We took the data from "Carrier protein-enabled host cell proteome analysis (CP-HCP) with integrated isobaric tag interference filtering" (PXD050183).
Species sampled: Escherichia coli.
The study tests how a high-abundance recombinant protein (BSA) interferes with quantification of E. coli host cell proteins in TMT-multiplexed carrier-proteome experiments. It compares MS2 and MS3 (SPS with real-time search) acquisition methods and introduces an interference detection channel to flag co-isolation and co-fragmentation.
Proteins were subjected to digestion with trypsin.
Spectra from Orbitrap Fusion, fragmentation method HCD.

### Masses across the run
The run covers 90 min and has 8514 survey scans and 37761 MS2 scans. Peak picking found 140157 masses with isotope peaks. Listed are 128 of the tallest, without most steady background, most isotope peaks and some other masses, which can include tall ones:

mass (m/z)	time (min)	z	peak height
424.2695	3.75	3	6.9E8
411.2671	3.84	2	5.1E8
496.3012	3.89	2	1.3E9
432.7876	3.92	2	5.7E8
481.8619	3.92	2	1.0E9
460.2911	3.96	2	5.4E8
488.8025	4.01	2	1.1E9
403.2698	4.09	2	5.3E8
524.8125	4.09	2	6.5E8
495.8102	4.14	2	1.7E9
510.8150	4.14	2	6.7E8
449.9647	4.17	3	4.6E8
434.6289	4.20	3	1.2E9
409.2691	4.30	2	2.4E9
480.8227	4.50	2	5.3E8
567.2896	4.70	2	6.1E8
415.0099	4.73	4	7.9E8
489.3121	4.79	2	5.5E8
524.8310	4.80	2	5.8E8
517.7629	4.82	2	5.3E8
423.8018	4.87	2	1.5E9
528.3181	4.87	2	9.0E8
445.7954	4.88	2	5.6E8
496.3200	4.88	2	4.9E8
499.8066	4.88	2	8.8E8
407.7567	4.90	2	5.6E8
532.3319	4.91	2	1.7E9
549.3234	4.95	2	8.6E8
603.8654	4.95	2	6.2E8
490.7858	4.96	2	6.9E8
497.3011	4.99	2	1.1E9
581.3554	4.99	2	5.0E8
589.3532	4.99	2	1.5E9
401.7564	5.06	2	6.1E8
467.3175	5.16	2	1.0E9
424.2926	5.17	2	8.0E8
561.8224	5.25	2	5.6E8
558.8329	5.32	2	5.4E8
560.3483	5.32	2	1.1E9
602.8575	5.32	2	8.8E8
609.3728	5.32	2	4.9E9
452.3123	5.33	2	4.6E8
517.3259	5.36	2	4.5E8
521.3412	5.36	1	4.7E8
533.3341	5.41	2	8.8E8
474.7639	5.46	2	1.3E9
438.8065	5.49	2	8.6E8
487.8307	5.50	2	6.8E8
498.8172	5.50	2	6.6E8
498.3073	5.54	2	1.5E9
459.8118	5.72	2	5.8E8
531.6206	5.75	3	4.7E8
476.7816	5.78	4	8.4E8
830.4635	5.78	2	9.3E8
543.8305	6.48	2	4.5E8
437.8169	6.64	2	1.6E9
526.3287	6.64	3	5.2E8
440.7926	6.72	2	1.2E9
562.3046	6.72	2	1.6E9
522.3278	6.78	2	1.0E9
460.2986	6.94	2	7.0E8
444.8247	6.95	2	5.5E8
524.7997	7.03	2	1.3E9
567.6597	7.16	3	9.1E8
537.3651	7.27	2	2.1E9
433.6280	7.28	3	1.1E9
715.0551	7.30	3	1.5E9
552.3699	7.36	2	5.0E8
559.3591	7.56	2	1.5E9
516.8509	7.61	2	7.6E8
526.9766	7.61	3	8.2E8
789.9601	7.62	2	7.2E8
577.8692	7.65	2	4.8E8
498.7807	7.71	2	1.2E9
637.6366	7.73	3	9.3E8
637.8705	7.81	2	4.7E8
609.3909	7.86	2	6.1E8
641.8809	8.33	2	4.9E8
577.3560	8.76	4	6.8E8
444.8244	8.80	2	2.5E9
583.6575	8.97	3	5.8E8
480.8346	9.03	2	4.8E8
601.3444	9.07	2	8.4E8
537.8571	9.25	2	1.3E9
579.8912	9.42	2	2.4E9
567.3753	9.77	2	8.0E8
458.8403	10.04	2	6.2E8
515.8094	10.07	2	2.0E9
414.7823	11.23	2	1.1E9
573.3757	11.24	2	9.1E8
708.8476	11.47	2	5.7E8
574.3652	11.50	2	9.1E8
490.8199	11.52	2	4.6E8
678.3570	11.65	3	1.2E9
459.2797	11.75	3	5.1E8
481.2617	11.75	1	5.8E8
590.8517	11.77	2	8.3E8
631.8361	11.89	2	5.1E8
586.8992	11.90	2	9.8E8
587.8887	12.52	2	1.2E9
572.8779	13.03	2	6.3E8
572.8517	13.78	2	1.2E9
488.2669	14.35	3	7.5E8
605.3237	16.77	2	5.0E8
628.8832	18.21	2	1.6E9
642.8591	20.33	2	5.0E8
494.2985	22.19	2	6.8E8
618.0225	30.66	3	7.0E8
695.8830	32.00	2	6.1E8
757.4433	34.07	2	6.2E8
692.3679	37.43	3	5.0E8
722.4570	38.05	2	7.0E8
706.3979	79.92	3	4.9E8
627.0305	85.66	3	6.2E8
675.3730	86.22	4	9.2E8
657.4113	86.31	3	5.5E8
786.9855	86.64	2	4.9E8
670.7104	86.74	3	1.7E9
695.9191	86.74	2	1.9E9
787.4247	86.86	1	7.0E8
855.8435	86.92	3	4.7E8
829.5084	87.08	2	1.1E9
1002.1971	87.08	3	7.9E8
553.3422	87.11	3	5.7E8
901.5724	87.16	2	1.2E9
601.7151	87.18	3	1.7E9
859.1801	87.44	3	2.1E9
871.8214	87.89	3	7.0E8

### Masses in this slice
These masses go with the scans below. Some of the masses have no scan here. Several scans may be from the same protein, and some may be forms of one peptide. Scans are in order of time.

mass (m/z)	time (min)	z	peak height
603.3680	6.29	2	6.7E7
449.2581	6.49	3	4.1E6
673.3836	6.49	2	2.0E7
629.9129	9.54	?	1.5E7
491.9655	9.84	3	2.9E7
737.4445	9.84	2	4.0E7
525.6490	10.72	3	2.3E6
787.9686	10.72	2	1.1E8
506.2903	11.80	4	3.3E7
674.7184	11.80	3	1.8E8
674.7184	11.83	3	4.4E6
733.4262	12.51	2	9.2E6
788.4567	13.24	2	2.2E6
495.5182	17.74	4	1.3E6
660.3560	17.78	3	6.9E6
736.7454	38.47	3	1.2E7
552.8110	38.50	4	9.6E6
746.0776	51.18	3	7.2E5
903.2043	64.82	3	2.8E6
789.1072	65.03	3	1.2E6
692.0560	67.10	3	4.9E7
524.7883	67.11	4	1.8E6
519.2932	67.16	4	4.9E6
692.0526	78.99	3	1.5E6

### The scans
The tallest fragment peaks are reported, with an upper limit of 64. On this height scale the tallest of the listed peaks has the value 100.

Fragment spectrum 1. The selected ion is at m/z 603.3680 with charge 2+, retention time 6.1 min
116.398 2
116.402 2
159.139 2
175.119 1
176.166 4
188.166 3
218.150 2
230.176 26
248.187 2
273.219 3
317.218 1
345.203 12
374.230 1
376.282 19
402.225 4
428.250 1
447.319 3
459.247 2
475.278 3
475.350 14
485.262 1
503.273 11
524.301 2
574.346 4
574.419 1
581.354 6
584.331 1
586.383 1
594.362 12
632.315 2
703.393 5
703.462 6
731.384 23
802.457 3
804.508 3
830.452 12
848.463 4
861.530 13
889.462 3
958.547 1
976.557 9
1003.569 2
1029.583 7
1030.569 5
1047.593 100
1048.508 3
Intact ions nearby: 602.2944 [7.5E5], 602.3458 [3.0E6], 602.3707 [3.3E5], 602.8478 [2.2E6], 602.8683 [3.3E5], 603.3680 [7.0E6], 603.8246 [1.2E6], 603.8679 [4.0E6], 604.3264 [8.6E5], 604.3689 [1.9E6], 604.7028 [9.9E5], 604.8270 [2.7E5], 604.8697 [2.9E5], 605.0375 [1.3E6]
Peptide call: [TMT6plex]-SADEVVK[TMT6plex] (prob. 0.65) or [TMT6plex]-SAEDVVK[TMT6plex] (prob. 0.10)
The order of two neighbouring residues is in doubt.
Identified fragments, taking the likeliest candidate: 731.384 -> b(5), 376.282 -> y(1), 475.350 -> y(2), 594.362 -> precursor-H2O²⁺, 830.452 -> b(6), 503.273 -> b(3), 703.462 -> y(4), 703.393 -> a(5), 475.278 -> a(3), 802.457 -> a(6), 632.315 -> b(4), 574.419 -> y(3), 485.262 -> b(3)-H2O

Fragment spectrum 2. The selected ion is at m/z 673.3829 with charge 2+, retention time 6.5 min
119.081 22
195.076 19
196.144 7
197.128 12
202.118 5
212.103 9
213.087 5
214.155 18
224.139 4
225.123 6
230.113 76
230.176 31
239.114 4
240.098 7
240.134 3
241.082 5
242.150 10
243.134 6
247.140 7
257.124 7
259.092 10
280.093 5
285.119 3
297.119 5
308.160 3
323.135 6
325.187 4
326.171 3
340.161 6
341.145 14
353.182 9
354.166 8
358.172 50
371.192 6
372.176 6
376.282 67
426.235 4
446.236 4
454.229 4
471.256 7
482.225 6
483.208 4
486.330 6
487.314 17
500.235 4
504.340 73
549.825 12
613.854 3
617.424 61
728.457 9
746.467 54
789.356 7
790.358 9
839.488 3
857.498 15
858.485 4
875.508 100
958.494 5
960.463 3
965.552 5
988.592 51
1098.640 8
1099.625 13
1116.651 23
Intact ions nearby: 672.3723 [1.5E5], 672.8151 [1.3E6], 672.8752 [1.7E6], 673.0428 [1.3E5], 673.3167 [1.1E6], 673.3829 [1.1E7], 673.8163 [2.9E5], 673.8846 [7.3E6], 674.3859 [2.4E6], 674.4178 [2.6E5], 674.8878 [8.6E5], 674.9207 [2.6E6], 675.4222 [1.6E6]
Peptide call: TQQIEELQK[TMT6plex] (prob. 0.99)
Source protein: Isocitrate lyase (aceA, P0A9G6)
Identified fragments: 875.508 -> y(5), 230.113 -> b(2), 504.340 -> y(2), 376.282 -> y(1), 617.424 -> y(3), 746.467 -> y(4), 988.592 -> y(6), 358.172 -> b(3), 1116.651 -> y(7), 214.155 -> internal QI-CO, 487.314 -> y(2)-NH3, 857.498 -> y(5)-H2O, 341.145 -> b(3)-NH3, 1099.625 -> y(7)-NH3, 549.825 -> y(7)-H2O²⁺, 242.150 -> internal QI, 259.092 -> internal EE, 353.182 -> internal QIE-H2O, 728.457 -> y(4)-H2O, 212.103 -> b(2)-H2O, 1098.640 -> y(7)-H2O, 354.166 -> internal IEE-H2O, 257.124 -> internal QQ, 471.256 -> b(4), 225.123 -> internal IE-H2O, 371.192 -> internal QIE, 486.330 -> y(2)-H2O, 372.176 -> internal IEE, 243.134 -> internal IE, 340.161 -> b(3)-H2O, 213.087 -> b(2)-NH3, 241.082 -> internal EE-H2O, 202.118 -> a(2), 858.485 -> y(5)-NH3, 500.235 -> internal QIEE, 454.229 -> b(4)-NH3, 613.854 -> y(8)-H2O²⁺

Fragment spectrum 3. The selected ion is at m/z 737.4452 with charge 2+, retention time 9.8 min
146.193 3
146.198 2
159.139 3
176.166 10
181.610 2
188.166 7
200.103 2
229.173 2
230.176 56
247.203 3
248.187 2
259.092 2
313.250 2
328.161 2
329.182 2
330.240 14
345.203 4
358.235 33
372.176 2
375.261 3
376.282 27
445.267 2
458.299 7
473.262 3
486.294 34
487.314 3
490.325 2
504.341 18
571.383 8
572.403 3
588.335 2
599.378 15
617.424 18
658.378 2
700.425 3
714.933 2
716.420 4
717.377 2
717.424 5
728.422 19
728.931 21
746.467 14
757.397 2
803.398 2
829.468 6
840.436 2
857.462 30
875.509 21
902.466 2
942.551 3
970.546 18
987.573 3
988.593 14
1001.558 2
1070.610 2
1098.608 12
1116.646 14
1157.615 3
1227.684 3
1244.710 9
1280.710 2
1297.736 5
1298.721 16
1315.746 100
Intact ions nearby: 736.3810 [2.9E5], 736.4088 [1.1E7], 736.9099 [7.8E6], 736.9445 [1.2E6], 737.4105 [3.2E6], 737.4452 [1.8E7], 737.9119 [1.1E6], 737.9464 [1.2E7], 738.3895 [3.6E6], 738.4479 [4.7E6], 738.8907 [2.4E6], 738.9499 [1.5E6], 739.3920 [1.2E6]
Compared with scan 2, the neutral mass is about 128.12 Da heavier. The peaks in common include scan 2's y(1), y(2), y(3), y(4), y(5), y(6) and y(7). Shifted by that mass: that scan's b(2) to 358.235 (b(1) here), b(3) to 486.294 (b(2) here), b(4) to 599.378 (b(3) here).
Peptide call: [TMT6plex]-QQIEELQK[TMT6plex] (prob. 0.99)
Source protein: Isocitrate lyase (aceA, P0A9G6)
Identified fragments: 486.294 -> b(2), 358.235 -> b(1), 857.462 -> b(5), 376.282 -> y(1), 875.509 -> y(5), 728.931 -> precursor-NH3²⁺, 728.422 -> b(4), 970.546 -> b(6), 617.424 -> y(3), 504.341 -> y(2), 599.378 -> b(3), 988.593 -> y(6), 1116.646 -> y(7), 330.240 -> a(1), 746.467 -> y(4), 1098.608 -> b(7), 571.383 -> a(3), 458.299 -> a(2), 829.468 -> a(5), 942.551 -> a(6), 700.425 -> a(4), 487.314 -> y(2)-NH3, 1070.610 -> a(7), 259.092 -> internal EE, 840.436 -> b(5)-NH3

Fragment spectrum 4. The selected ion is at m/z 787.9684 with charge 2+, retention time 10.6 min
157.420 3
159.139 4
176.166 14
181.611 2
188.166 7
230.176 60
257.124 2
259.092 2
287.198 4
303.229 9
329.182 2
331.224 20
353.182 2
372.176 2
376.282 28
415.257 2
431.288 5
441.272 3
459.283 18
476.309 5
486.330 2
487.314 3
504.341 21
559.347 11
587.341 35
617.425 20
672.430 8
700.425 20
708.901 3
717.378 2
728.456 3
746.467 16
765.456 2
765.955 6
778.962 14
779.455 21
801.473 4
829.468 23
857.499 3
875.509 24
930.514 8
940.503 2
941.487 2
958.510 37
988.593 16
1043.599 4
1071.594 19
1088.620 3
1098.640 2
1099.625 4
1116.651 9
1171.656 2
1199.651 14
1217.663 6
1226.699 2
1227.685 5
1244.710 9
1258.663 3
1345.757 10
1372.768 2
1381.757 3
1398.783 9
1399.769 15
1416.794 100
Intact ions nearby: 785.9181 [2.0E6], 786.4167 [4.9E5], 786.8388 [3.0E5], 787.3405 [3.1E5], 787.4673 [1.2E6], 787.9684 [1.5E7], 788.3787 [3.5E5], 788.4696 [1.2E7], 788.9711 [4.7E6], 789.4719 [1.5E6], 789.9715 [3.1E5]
Compared with scan 2, the neutral mass is about 229.17 Da heavier. Recurring here: scan 2's y(1), y(2), y(3), y(4), y(5), y(6) and y(7). Moved by the same mass: that scan's b(2) to 459.283, b(3) to 587.341, b(4) to 700.425.
Peptide call: [TMT6plex]-TQQIEELQK[TMT6plex] (prob. 0.99)
Source protein: Isocitrate lyase (aceA, P0A9G6)
Identified fragments: 958.510 -> b(6), 587.341 -> b(3), 376.282 -> y(1), 875.509 -> y(5), 829.468 -> b(5), 504.341 -> y(2), 779.455 -> precursor-NH3²⁺, 331.224 -> b(1), 700.425 -> b(4), 617.425 -> y(3), 1071.594 -> b(7), 459.283 -> b(2), 746.467 -> y(4), 988.593 -> y(6), 778.962 -> precursor-H2O²⁺, 1199.651 -> b(8), 559.347 -> a(3), 303.229 -> a(1), 1244.710 -> y(8), 1116.651 -> y(7), 672.430 -> a(4), 930.514 -> a(6), 431.288 -> a(2), 1227.685 -> y(8)-NH3, 1043.599 -> a(7), 1099.625 -> y(7)-NH3, 801.473 -> a(5), 487.314 -> y(2)-NH3, 857.499 -> y(5)-H2O, 441.272 -> b(2)-H2O, 728.456 -> y(4)-H2O, 1171.656 -> a(8), 941.487 -> b(6)-NH3, 1098.640 -> y(7)-H2O, 372.176 -> internal IEE, 940.503 -> b(6)-H2O, 259.092 -> internal EE, 257.124 -> internal QQ, 1226.699 -> y(8)-H2O, 486.330 -> y(2)-H2O

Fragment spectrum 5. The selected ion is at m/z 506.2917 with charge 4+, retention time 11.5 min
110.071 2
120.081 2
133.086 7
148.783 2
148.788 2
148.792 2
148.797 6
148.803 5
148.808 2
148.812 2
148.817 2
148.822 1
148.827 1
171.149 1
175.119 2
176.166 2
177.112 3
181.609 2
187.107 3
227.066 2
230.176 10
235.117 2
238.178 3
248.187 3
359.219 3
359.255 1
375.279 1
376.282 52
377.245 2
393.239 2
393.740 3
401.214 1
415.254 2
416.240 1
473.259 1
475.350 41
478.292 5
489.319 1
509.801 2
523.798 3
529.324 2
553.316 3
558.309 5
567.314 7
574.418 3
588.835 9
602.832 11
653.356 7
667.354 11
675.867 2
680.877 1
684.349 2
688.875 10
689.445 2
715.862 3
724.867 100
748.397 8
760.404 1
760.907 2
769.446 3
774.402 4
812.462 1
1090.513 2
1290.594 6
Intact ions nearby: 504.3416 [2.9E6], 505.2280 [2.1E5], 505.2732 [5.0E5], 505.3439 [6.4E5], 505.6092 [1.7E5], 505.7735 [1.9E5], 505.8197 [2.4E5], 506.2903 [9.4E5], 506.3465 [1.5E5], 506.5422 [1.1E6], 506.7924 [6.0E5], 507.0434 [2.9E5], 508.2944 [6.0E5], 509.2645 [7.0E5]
Peptide call: [TMT6plex]-EGITRPYSAEDVVK[TMT6plex] (prob. 0.99)
Source protein: Isocitrate lyase (aceA, P0A9G6)
Identified fragments: 724.867 -> b(11)²⁺, 376.282 -> y(1), 475.350 -> y(2), 667.354 -> b(10)²⁺, 602.832 -> b(9)²⁺, 567.314 -> b(8)²⁺, 558.309 -> b(8)-H2O²⁺, 774.402 -> b(12)²⁺, 715.862 -> b(11)-H2O²⁺, 359.219 -> b(1), 393.740 -> b(5)²⁺, 769.446 -> b(5)-NH3, 238.178 -> y(2)²⁺, 523.798 -> b(7)²⁺, 574.418 -> y(3), 529.324 -> b(3), 689.445 -> y(4), 359.255 -> y(1)-NH3, 416.240 -> b(2)

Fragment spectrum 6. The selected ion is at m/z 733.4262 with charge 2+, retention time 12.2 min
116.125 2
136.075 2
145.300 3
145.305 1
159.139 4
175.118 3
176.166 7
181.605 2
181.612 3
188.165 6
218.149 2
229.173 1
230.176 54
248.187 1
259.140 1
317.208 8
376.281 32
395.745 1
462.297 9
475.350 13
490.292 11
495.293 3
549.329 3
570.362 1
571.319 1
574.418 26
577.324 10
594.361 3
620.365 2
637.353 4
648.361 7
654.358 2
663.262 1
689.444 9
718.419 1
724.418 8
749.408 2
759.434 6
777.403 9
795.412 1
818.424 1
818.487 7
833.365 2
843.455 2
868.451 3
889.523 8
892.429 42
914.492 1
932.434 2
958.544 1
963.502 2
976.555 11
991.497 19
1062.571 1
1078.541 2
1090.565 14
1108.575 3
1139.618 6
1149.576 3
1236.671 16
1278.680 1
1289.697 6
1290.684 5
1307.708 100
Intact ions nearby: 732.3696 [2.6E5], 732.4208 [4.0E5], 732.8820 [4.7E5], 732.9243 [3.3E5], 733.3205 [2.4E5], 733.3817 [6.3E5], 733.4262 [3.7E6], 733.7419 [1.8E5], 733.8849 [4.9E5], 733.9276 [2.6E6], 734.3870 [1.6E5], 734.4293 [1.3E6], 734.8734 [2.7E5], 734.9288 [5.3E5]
Compared with scan 5, the neutral mass is about 556.30 Da lighter. The peaks in common include scan 5's y(1), y(2), y(3) and y(4).
Peptide call: [TMT6plex]-PYSAEDVVK[TMT6plex] (prob. 0.99)
Source protein: Isocitrate lyase (aceA, P0A9G6)
Identified fragments: 892.429 -> b(6), 376.281 -> y(1), 574.418 -> y(3), 991.497 -> b(7), 1090.565 -> b(8), 475.350 -> y(2), 976.555 -> y(7), 490.292 -> b(2), 577.324 -> b(3), 689.444 -> y(4), 777.403 -> b(5), 462.297 -> a(2), 889.523 -> y(6), 724.418 -> precursor-H2O²⁺, 648.361 -> b(4), 818.487 -> y(5), 1139.618 -> y(8), 549.329 -> a(3), 749.408 -> a(5), 620.365 -> a(4), 963.502 -> a(7), 136.075 -> Imm-Y, 1062.571 -> a(8), 958.544 -> y(7)-H2O

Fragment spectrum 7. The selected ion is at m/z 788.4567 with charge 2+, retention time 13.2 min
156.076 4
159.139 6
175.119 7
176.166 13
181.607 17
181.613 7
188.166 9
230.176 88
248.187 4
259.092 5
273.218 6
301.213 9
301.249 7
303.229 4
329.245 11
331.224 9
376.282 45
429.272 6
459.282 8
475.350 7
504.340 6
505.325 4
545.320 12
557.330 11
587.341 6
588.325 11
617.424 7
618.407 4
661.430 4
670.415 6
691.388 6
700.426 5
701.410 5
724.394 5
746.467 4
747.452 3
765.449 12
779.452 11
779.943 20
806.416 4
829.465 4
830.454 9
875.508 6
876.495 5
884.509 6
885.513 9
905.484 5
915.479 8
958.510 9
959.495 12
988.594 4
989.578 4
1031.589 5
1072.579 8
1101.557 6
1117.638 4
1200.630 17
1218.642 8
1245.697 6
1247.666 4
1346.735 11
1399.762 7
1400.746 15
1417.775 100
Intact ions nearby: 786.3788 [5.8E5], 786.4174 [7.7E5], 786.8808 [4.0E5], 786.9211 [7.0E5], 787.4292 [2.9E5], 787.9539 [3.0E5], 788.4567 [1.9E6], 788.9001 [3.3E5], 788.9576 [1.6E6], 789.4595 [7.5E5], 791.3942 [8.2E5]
Compared with scan 4, the neutral mass is about 0.98 Da heavier. The peaks in common include that scan's b(1), b(2), y(1), y(2), y(3), y(4), y(5) and y(6). Moved by the same mass: scan 4's b(3) to 588.325, b(4) to 701.410, b(5) to 830.454, b(6) to 959.495, b(7) to 1072.579.
Peptide call: [TMT6plex]-TQQ[Deamidated]IEELQK[TMT6plex] (prob. 0.95)
Source protein: Isocitrate lyase (aceA, P0A9G6)
Identified fragments: 376.282 -> y(1), 779.943 -> precursor-NH3²⁺, 1200.630 -> b(8), 959.495 -> b(6), 588.325 -> b(3), 779.452 -> precursor-H2O²⁺, 830.454 -> b(5), 331.224 -> b(1), 459.282 -> b(2), 1072.579 -> b(7), 617.424 -> y(3), 504.340 -> y(2), 1245.697 -> y(8), 875.508 -> y(5), 701.410 -> b(4), 303.229 -> a(1), 988.594 -> y(6), 746.467 -> y(4), 1117.638 -> y(7)

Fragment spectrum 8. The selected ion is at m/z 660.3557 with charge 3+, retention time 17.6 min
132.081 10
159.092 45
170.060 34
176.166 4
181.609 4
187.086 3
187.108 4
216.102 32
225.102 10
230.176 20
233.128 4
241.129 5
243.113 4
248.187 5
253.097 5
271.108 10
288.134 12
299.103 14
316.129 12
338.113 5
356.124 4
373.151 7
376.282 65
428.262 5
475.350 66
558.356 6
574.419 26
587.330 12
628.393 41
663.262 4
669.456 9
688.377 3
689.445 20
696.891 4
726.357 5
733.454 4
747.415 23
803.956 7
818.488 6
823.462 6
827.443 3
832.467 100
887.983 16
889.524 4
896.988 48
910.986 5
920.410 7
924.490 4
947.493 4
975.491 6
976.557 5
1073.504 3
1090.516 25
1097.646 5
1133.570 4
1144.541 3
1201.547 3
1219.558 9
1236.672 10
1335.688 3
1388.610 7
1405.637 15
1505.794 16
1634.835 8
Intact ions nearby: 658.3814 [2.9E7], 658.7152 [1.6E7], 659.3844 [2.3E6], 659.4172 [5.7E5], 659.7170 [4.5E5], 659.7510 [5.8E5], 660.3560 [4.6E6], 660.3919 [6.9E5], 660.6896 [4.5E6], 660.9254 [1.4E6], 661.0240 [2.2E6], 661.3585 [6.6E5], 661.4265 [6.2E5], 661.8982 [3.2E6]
Against scan 5, this peptide measures about 43.09 Da lighter. Recurring here: scan 5's y(1), y(2), y(3) and y(4). Moved by the same mass: scan 5's b(1) to 316.129 (b(2) here), b(2) to 373.151 (b(3) here).
Peptide call: WEGITRPYSAEDVVK[TMT6plex] (prob. 0.99)
Source protein: Isocitrate lyase (aceA, P0A9G6)
Identified fragments: 832.467 -> y(13)²⁺, 475.350 -> y(2), 376.282 -> y(1), 896.988 -> y(14)²⁺, 159.092 -> Imm-W, 574.419 -> y(3), 1090.516 -> b(9), 747.415 -> y(11)²⁺, 689.445 -> y(4), 887.983 -> y(14)-H2O²⁺, 1405.637 -> b(12), 316.129 -> b(2), 288.134 -> a(2), 1236.672 -> y(9), 1388.610 -> b(12)-NH3, 373.151 -> b(3), 803.956 -> y(12)²⁺, 818.488 -> y(5), 823.462 -> y(13)-H2O²⁺, 428.262 -> internal GITR, 726.357 -> b(6)-NH3, 976.557 -> y(7), 663.262 -> internal PYSAED, 889.524 -> y(6), 696.891 -> y(10)²⁺, 1073.504 -> b(9)-NH3, 1144.541 -> b(10)-NH3, 688.377 -> y(10)-NH3²⁺

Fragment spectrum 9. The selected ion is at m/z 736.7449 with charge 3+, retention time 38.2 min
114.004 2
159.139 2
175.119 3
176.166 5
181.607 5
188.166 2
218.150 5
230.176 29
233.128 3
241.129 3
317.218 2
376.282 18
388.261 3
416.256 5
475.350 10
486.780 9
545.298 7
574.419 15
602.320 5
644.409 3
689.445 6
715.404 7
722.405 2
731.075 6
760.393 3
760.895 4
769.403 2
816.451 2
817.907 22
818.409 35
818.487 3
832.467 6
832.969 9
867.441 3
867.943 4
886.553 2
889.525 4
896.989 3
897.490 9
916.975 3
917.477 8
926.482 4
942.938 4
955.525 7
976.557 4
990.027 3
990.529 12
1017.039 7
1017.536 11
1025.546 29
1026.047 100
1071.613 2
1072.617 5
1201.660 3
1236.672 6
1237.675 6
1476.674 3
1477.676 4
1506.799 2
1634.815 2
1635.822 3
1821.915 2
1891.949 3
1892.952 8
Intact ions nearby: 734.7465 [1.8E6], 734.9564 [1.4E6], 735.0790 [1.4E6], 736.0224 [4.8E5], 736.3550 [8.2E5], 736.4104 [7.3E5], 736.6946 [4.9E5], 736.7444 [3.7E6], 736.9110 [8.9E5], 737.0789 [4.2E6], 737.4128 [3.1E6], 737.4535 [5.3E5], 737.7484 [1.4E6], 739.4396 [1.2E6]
Compared with scan 8, this peptide measures about 229.17 Da heavier. Recurring here: scan 8's y(3), y(4), y(5), y(6), y(7), y(9), y(13)²⁺ and y(14)²⁺. Shifted by that mass: scan 8's b(2) to 545.298, b(3) to 602.320, b(12) to 1634.815.
Peptide call: [TMT6plex]-WEGITRPYSAEDVVK[TMT6plex] (prob. 0.99)
Source protein: Isocitrate lyase (aceA, P0A9G6)
Identified fragments: 818.409 -> b(12)²⁺ iso1, 817.907 -> b(12)²⁺, 376.282 -> y(1), 574.419 -> y(3), 475.350 -> y(2), 832.969 -> y(13)²⁺ iso1, 486.780 -> b(6)²⁺, 715.404 -> b(4), 955.525 -> b(6)-NH3, 545.298 -> b(2), 1237.675 -> y(9) iso1, 832.467 -> y(13)²⁺, 731.075 -> precursor-NH3³⁺, 1236.672 -> y(9), 689.445 -> y(4), 416.256 -> b(1), 602.320 -> b(3), 867.943 -> b(13)²⁺ iso1, 760.895 -> b(11)²⁺ iso1, 976.557 -> y(7), 889.525 -> y(6), 1635.822 -> b(12) iso1, 896.989 -> y(14)²⁺, 388.261 -> a(1), 916.975 -> b(14)²⁺, 867.441 -> b(13)²⁺, 818.487 -> y(5), 760.393 -> b(11)²⁺, 1634.815 -> b(12), 816.451 -> b(5)

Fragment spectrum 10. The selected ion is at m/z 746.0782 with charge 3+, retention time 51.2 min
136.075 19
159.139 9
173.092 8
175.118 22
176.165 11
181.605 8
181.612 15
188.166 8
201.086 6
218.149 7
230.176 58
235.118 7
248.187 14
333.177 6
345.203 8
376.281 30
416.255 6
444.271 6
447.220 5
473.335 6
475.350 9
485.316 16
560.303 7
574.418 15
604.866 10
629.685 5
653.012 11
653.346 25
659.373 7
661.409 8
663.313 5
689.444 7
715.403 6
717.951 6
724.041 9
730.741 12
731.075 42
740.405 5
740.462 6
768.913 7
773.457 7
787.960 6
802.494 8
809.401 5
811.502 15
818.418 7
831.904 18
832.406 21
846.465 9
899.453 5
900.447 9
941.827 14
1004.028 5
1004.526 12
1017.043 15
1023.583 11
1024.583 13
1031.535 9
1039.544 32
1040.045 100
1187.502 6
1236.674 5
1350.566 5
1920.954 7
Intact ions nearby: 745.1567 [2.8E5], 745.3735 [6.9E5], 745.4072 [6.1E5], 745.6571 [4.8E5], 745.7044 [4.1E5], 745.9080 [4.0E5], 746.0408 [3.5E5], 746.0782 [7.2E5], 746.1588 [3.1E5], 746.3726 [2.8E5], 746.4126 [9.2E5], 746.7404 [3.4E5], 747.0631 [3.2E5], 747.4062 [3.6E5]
Compared with scan 9, the neutral mass is about 28.00 Da heavier. Shared peaks include that scan's b(1), b(4), y(1), y(2), y(3), y(4) and y(9). Shifted by that mass, divided by the ion's charge: that scan's b(12)²⁺ to 831.904, y(13)²⁺ to 846.465.
Peptide call: [TMT6plex]-WEGIT[Formyl]RPYSAEDVVK[TMT6plex] (prob. 0.70) or [TMT6plex]-WEGITRPYS[Formyl]AEDVVK[TMT6plex] (prob. 0.15)
The fragments leave the site open.
Source protein: Isocitrate lyase (aceA, P0A9G6)
Identified fragments, taking the likeliest candidate: 376.281 -> y(1), 832.406 -> b(12)²⁺ iso1, 136.075 -> Imm-Y, 831.904 -> b(12)²⁺, 574.418 -> y(3), 475.350 -> y(2), 846.465 -> y(13)²⁺, 689.444 -> y(4), 715.403 -> b(4), 416.255 -> b(1), 1236.674 -> y(9), 740.405 -> precursor-NH3³⁺

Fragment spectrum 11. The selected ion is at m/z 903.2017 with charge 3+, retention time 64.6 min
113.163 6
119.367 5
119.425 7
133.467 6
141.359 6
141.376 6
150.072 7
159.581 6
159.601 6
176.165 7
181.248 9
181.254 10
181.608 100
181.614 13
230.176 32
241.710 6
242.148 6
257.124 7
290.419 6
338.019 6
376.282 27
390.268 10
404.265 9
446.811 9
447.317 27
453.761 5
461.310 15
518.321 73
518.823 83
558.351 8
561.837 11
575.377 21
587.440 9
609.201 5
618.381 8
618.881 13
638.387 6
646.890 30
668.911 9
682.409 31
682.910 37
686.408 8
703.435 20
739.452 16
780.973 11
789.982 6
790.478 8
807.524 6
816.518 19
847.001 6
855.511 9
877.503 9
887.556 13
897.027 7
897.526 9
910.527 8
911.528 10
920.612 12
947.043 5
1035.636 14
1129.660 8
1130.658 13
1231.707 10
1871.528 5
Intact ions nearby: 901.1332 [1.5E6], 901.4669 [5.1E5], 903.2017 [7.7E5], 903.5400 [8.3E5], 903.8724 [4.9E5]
Peptide call: [TMT6plex]-K[TMT6plex]GYIN[Deamidated]SLGALTGGQALQQAK[TMT6plex] isolated at M+1 (prob. 0.90)
Source protein: Isocitrate lyase (aceA, P0A9G6)
Identified fragments: 518.823 -> b(5)²⁺ iso1, 518.321 -> b(5)²⁺, 682.910 -> b(9)²⁺ iso1, 682.409 -> b(9)²⁺, 646.890 -> b(8)²⁺, 376.282 -> y(1), 447.317 -> y(2), 575.377 -> y(3), 703.435 -> y(4), 816.518 -> y(5), 1035.636 -> b(5), 618.881 -> b(7)²⁺ iso1, 887.556 -> y(6), 1130.658 -> b(18)²⁺, 920.612 -> b(4), 780.973 -> b(11)-NH3²⁺, 561.837 -> b(6)²⁺, 404.265 -> b(3)²⁺, 587.440 -> b(1), 558.351 -> y(3)-NH3, 1129.660 -> y(9), 618.381 -> b(7)²⁺, 686.408 -> y(4)-NH3, 910.527 -> b(14)²⁺, 638.387 -> b(8)-NH3²⁺, 807.524 -> b(3)

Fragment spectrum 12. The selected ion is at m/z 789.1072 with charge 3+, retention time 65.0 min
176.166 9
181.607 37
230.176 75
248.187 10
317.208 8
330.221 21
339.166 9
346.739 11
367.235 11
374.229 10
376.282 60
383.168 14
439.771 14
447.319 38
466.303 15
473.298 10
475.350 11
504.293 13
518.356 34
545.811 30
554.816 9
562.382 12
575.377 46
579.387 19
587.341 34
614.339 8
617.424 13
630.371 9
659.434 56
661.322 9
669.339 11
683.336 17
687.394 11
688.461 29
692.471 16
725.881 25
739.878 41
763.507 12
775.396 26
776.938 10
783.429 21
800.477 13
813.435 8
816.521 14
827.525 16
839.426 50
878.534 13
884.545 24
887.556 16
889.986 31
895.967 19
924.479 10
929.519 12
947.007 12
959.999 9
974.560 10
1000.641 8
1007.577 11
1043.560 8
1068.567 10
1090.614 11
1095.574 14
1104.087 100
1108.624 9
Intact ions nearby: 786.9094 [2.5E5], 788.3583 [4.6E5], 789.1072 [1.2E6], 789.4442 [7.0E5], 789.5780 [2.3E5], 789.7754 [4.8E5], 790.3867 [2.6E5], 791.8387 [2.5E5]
Peptide call: [TMT6plex]-LRGSVNPEC[Carbamidomethyl]TLAQLGAAK[TMT6plex] plus a sodium ion in place of a proton (+21.982 Da), site not determined (prob. 0.40)
Source protein: Isocitrate lyase (aceA, P0A9G6), if the peptide is right
Identified fragments: 376.282 -> y(1), 839.426 -> b(13)²⁺, 575.377 -> y(4), 739.878 -> b(11)²⁺, 447.319 -> y(2), 518.356 -> y(3), 688.461 -> y(5), 775.396 -> b(12)²⁺, 783.429 -> precursor-NH3³⁺, 895.967 -> b(14)²⁺, 683.336 -> b(10)²⁺, 887.556 -> y(7), 816.521 -> y(6), 924.479 -> b(15)²⁺, 959.999 -> b(16)²⁺, 1000.641 -> y(8)

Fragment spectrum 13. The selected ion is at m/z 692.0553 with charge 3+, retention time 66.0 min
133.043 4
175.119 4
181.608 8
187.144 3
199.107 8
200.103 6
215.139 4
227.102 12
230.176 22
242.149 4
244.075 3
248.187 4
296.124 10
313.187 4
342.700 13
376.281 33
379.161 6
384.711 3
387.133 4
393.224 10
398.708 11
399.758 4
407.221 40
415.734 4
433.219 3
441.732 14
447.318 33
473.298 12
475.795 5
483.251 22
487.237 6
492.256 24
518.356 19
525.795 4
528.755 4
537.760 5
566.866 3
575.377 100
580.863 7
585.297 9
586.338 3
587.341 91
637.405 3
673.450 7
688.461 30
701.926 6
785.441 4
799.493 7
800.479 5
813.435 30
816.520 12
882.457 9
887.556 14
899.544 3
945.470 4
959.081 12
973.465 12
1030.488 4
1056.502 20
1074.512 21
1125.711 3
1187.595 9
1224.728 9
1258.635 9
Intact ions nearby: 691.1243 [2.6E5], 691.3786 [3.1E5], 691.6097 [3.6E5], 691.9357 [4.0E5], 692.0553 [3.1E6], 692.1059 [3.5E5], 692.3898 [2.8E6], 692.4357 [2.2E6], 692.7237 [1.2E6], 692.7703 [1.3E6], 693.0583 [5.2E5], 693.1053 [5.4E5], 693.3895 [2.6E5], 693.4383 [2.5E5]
Peptide call: [TMT6plex]-GSVNPEC[Carbamidomethyl]TLAQLGAAK[TMT6plex] (prob. 0.99)
Source protein: Isocitrate lyase (aceA, P0A9G6)
Identified fragments: 575.377 -> y(4), 587.341 -> b(4), 376.281 -> y(1), 447.318 -> y(2), 688.461 -> y(5), 813.435 -> b(6), 1074.512 -> b(8), 1056.502 -> b(8)-H2O, 518.356 -> y(3), 887.556 -> y(7), 473.298 -> b(3), 816.520 -> y(6), 973.465 -> b(7), 227.102 -> internal PE, 1187.595 -> b(9), 1258.635 -> b(10), 199.107 -> internal PE-CO, 799.493 -> y(6)-NH3, 200.103 -> internal AQ, 785.441 -> a(6), 313.187 -> internal LAQ, 215.139 -> internal TL, 945.470 -> a(7), 133.043 -> Imm-C(cam), 387.133 -> internal PEC[Carbamidomethyl], 242.149 -> internal QL, 187.144 -> internal TL-CO

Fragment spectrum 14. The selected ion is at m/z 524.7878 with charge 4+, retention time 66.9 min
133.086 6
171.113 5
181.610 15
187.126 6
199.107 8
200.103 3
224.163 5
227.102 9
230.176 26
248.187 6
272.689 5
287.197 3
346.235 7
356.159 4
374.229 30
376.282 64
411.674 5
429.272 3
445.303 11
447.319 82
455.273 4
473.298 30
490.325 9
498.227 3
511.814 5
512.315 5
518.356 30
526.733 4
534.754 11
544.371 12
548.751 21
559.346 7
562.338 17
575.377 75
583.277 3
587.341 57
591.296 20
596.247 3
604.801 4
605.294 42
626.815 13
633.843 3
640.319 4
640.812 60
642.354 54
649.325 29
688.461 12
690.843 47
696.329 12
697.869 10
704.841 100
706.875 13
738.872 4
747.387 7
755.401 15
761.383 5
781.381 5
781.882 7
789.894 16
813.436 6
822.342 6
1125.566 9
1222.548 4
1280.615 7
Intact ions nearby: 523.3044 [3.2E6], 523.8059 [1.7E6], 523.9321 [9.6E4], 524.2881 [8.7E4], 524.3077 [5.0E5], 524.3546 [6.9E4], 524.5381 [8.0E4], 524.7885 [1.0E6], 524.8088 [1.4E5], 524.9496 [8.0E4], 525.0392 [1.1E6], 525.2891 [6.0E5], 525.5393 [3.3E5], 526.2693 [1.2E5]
Peptide call: unassigned

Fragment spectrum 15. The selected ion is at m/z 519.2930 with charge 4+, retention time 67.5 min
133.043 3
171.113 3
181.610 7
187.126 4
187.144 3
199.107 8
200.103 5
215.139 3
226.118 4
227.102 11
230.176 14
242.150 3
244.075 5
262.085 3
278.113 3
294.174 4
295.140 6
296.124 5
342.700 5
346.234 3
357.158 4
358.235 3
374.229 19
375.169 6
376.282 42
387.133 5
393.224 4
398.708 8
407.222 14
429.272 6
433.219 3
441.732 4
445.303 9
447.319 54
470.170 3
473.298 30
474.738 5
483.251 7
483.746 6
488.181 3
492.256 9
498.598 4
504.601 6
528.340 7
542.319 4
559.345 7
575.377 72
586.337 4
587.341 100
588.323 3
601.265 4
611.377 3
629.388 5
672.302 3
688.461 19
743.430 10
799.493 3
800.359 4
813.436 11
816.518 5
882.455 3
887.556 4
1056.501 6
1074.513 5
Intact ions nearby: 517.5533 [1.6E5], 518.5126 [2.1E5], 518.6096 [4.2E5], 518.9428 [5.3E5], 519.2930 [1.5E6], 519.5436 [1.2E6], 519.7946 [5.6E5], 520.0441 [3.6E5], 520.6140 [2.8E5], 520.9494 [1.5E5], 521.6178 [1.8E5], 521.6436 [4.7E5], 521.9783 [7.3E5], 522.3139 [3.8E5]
The same neutral mass as scan 13, in a different charge state, but 2 min later. Shared peaks include scan 13's b(6), b(8), y(1), y(2), y(4), y(5), y(6) and y(7).
Peptide call: [TMT6plex]-GSVNPEC[Carbamidomethyl]TLAQLGAAK[TMT6plex] (prob. 0.99)
Source protein: Isocitrate lyase (aceA, P0A9G6)
Identified fragments: 587.341 -> b(4), 575.377 -> y(4), 447.319 -> y(2), 376.282 -> y(1), 473.298 -> b(3), 374.229 -> b(2), 688.461 -> y(5), 813.436 -> b(6), 445.303 -> a(3), 559.345 -> a(4), 1056.501 -> b(8)-H2O, 1074.513 -> b(8), 816.518 -> y(6), 887.556 -> y(7), 346.234 -> a(2), 133.043 -> Imm-C(cam), 171.113 -> internal LG, 799.493 -> y(6)-NH3

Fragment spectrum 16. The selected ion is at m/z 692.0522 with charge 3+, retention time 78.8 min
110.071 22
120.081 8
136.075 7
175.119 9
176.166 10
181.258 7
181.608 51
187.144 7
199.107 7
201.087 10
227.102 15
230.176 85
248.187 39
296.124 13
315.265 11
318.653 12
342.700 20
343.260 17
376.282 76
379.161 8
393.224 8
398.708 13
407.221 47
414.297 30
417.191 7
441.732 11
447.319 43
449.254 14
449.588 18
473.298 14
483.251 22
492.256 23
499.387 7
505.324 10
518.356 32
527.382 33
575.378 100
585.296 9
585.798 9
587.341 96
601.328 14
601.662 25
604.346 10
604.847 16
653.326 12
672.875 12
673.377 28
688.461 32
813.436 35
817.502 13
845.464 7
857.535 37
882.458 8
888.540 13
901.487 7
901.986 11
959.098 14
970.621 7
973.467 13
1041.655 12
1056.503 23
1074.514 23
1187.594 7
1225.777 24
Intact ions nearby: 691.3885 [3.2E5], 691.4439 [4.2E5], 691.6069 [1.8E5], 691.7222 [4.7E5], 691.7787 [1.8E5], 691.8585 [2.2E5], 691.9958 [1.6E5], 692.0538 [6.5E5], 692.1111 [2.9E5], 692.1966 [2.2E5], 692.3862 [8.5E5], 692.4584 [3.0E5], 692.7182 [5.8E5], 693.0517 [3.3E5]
The same neutral mass as scan 15, in a different charge state, but 11 min later. The peaks in common include scan 15's b(3), b(4), b(6), b(8), y(1), y(2), y(4) and y(5).
Peptide call: [TMT6plex]-GSVNPEC[Carbamidomethyl]TLAQLGAAK[TMT6plex] (prob. 0.99)
Source protein: Isocitrate lyase (aceA, P0A9G6)
Identified fragments: 575.378 -> y(4), 587.341 -> b(4), 376.282 -> y(1), 447.319 -> y(2), 813.436 -> b(6), 518.356 -> y(3), 688.461 -> y(5), 1056.503 -> b(8)-H2O, 1074.514 -> b(8), 473.298 -> b(3), 973.467 -> b(7), 1187.594 -> b(9)

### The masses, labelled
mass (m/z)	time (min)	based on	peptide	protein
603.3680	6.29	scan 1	[TMT6plex]-SADEVVK[TMT6plex] (uncertain)	-
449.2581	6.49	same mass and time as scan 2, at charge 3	TQQIEELQK[TMT6plex]	aceA
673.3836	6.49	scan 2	TQQIEELQK[TMT6plex]	aceA
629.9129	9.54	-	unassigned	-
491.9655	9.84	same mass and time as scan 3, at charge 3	[TMT6plex]-QQIEELQK[TMT6plex]	aceA
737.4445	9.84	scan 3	[TMT6plex]-QQIEELQK[TMT6plex]	aceA
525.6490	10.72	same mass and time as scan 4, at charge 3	[TMT6plex]-TQQIEELQK[TMT6plex]	aceA
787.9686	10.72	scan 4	[TMT6plex]-TQQIEELQK[TMT6plex]	aceA
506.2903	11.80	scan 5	[TMT6plex]-EGITRPYSAEDVVK[TMT6plex]	aceA
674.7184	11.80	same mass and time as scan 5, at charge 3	[TMT6plex]-EGITRPYSAEDVVK[TMT6plex]	aceA
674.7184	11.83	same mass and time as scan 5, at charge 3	[TMT6plex]-EGITRPYSAEDVVK[TMT6plex]	aceA
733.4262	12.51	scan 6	[TMT6plex]-PYSAEDVVK[TMT6plex]	aceA
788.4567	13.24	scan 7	[TMT6plex]-TQQ[Deamidated]IEELQK[TMT6plex]	aceA
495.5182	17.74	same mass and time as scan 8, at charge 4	WEGITRPYSAEDVVK[TMT6plex]	aceA
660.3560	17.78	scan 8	WEGITRPYSAEDVVK[TMT6plex]	aceA
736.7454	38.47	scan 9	[TMT6plex]-WEGITRPYSAEDVVK[TMT6plex]	aceA
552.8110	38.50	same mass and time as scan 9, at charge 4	[TMT6plex]-WEGITRPYSAEDVVK[TMT6plex]	aceA
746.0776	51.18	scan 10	[TMT6plex]-WEGIT[Formyl]RPYSAEDVVK[TMT6plex] (site uncertain)	aceA
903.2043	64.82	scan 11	[TMT6plex]-K[TMT6plex]GYIN[Deamidated]SLGALTGGQALQQAK[TMT6plex] isolated at M+1	aceA
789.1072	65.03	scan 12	[TMT6plex]-LRGSVNPEC[Carbamidomethyl]TLAQLGAAK[TMT6plex] + a sodium ion in place of a proton (+21.982 Da) (site open) (only a guess)	aceA, if the peptide is right
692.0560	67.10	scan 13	[TMT6plex]-GSVNPEC[Carbamidomethyl]TLAQLGAAK[TMT6plex]	aceA
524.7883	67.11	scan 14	unassigned	-
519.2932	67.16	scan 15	[TMT6plex]-GSVNPEC[Carbamidomethyl]TLAQLGAAK[TMT6plex]	aceA
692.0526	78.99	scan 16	[TMT6plex]-GSVNPEC[Carbamidomethyl]TLAQLGAAK[TMT6plex]	aceA

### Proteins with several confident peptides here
- Scans 2, 3, 4, 5, 6, 7, 8, 9, 10, 11, 13, 15 and 16: 7 peptides of Isocitrate lyase (aceA, P0A9G6). These scans cover residues 5-13, 20-34, 37-52 and 63-82 of its 434 residues. Scan 12 may belong here too.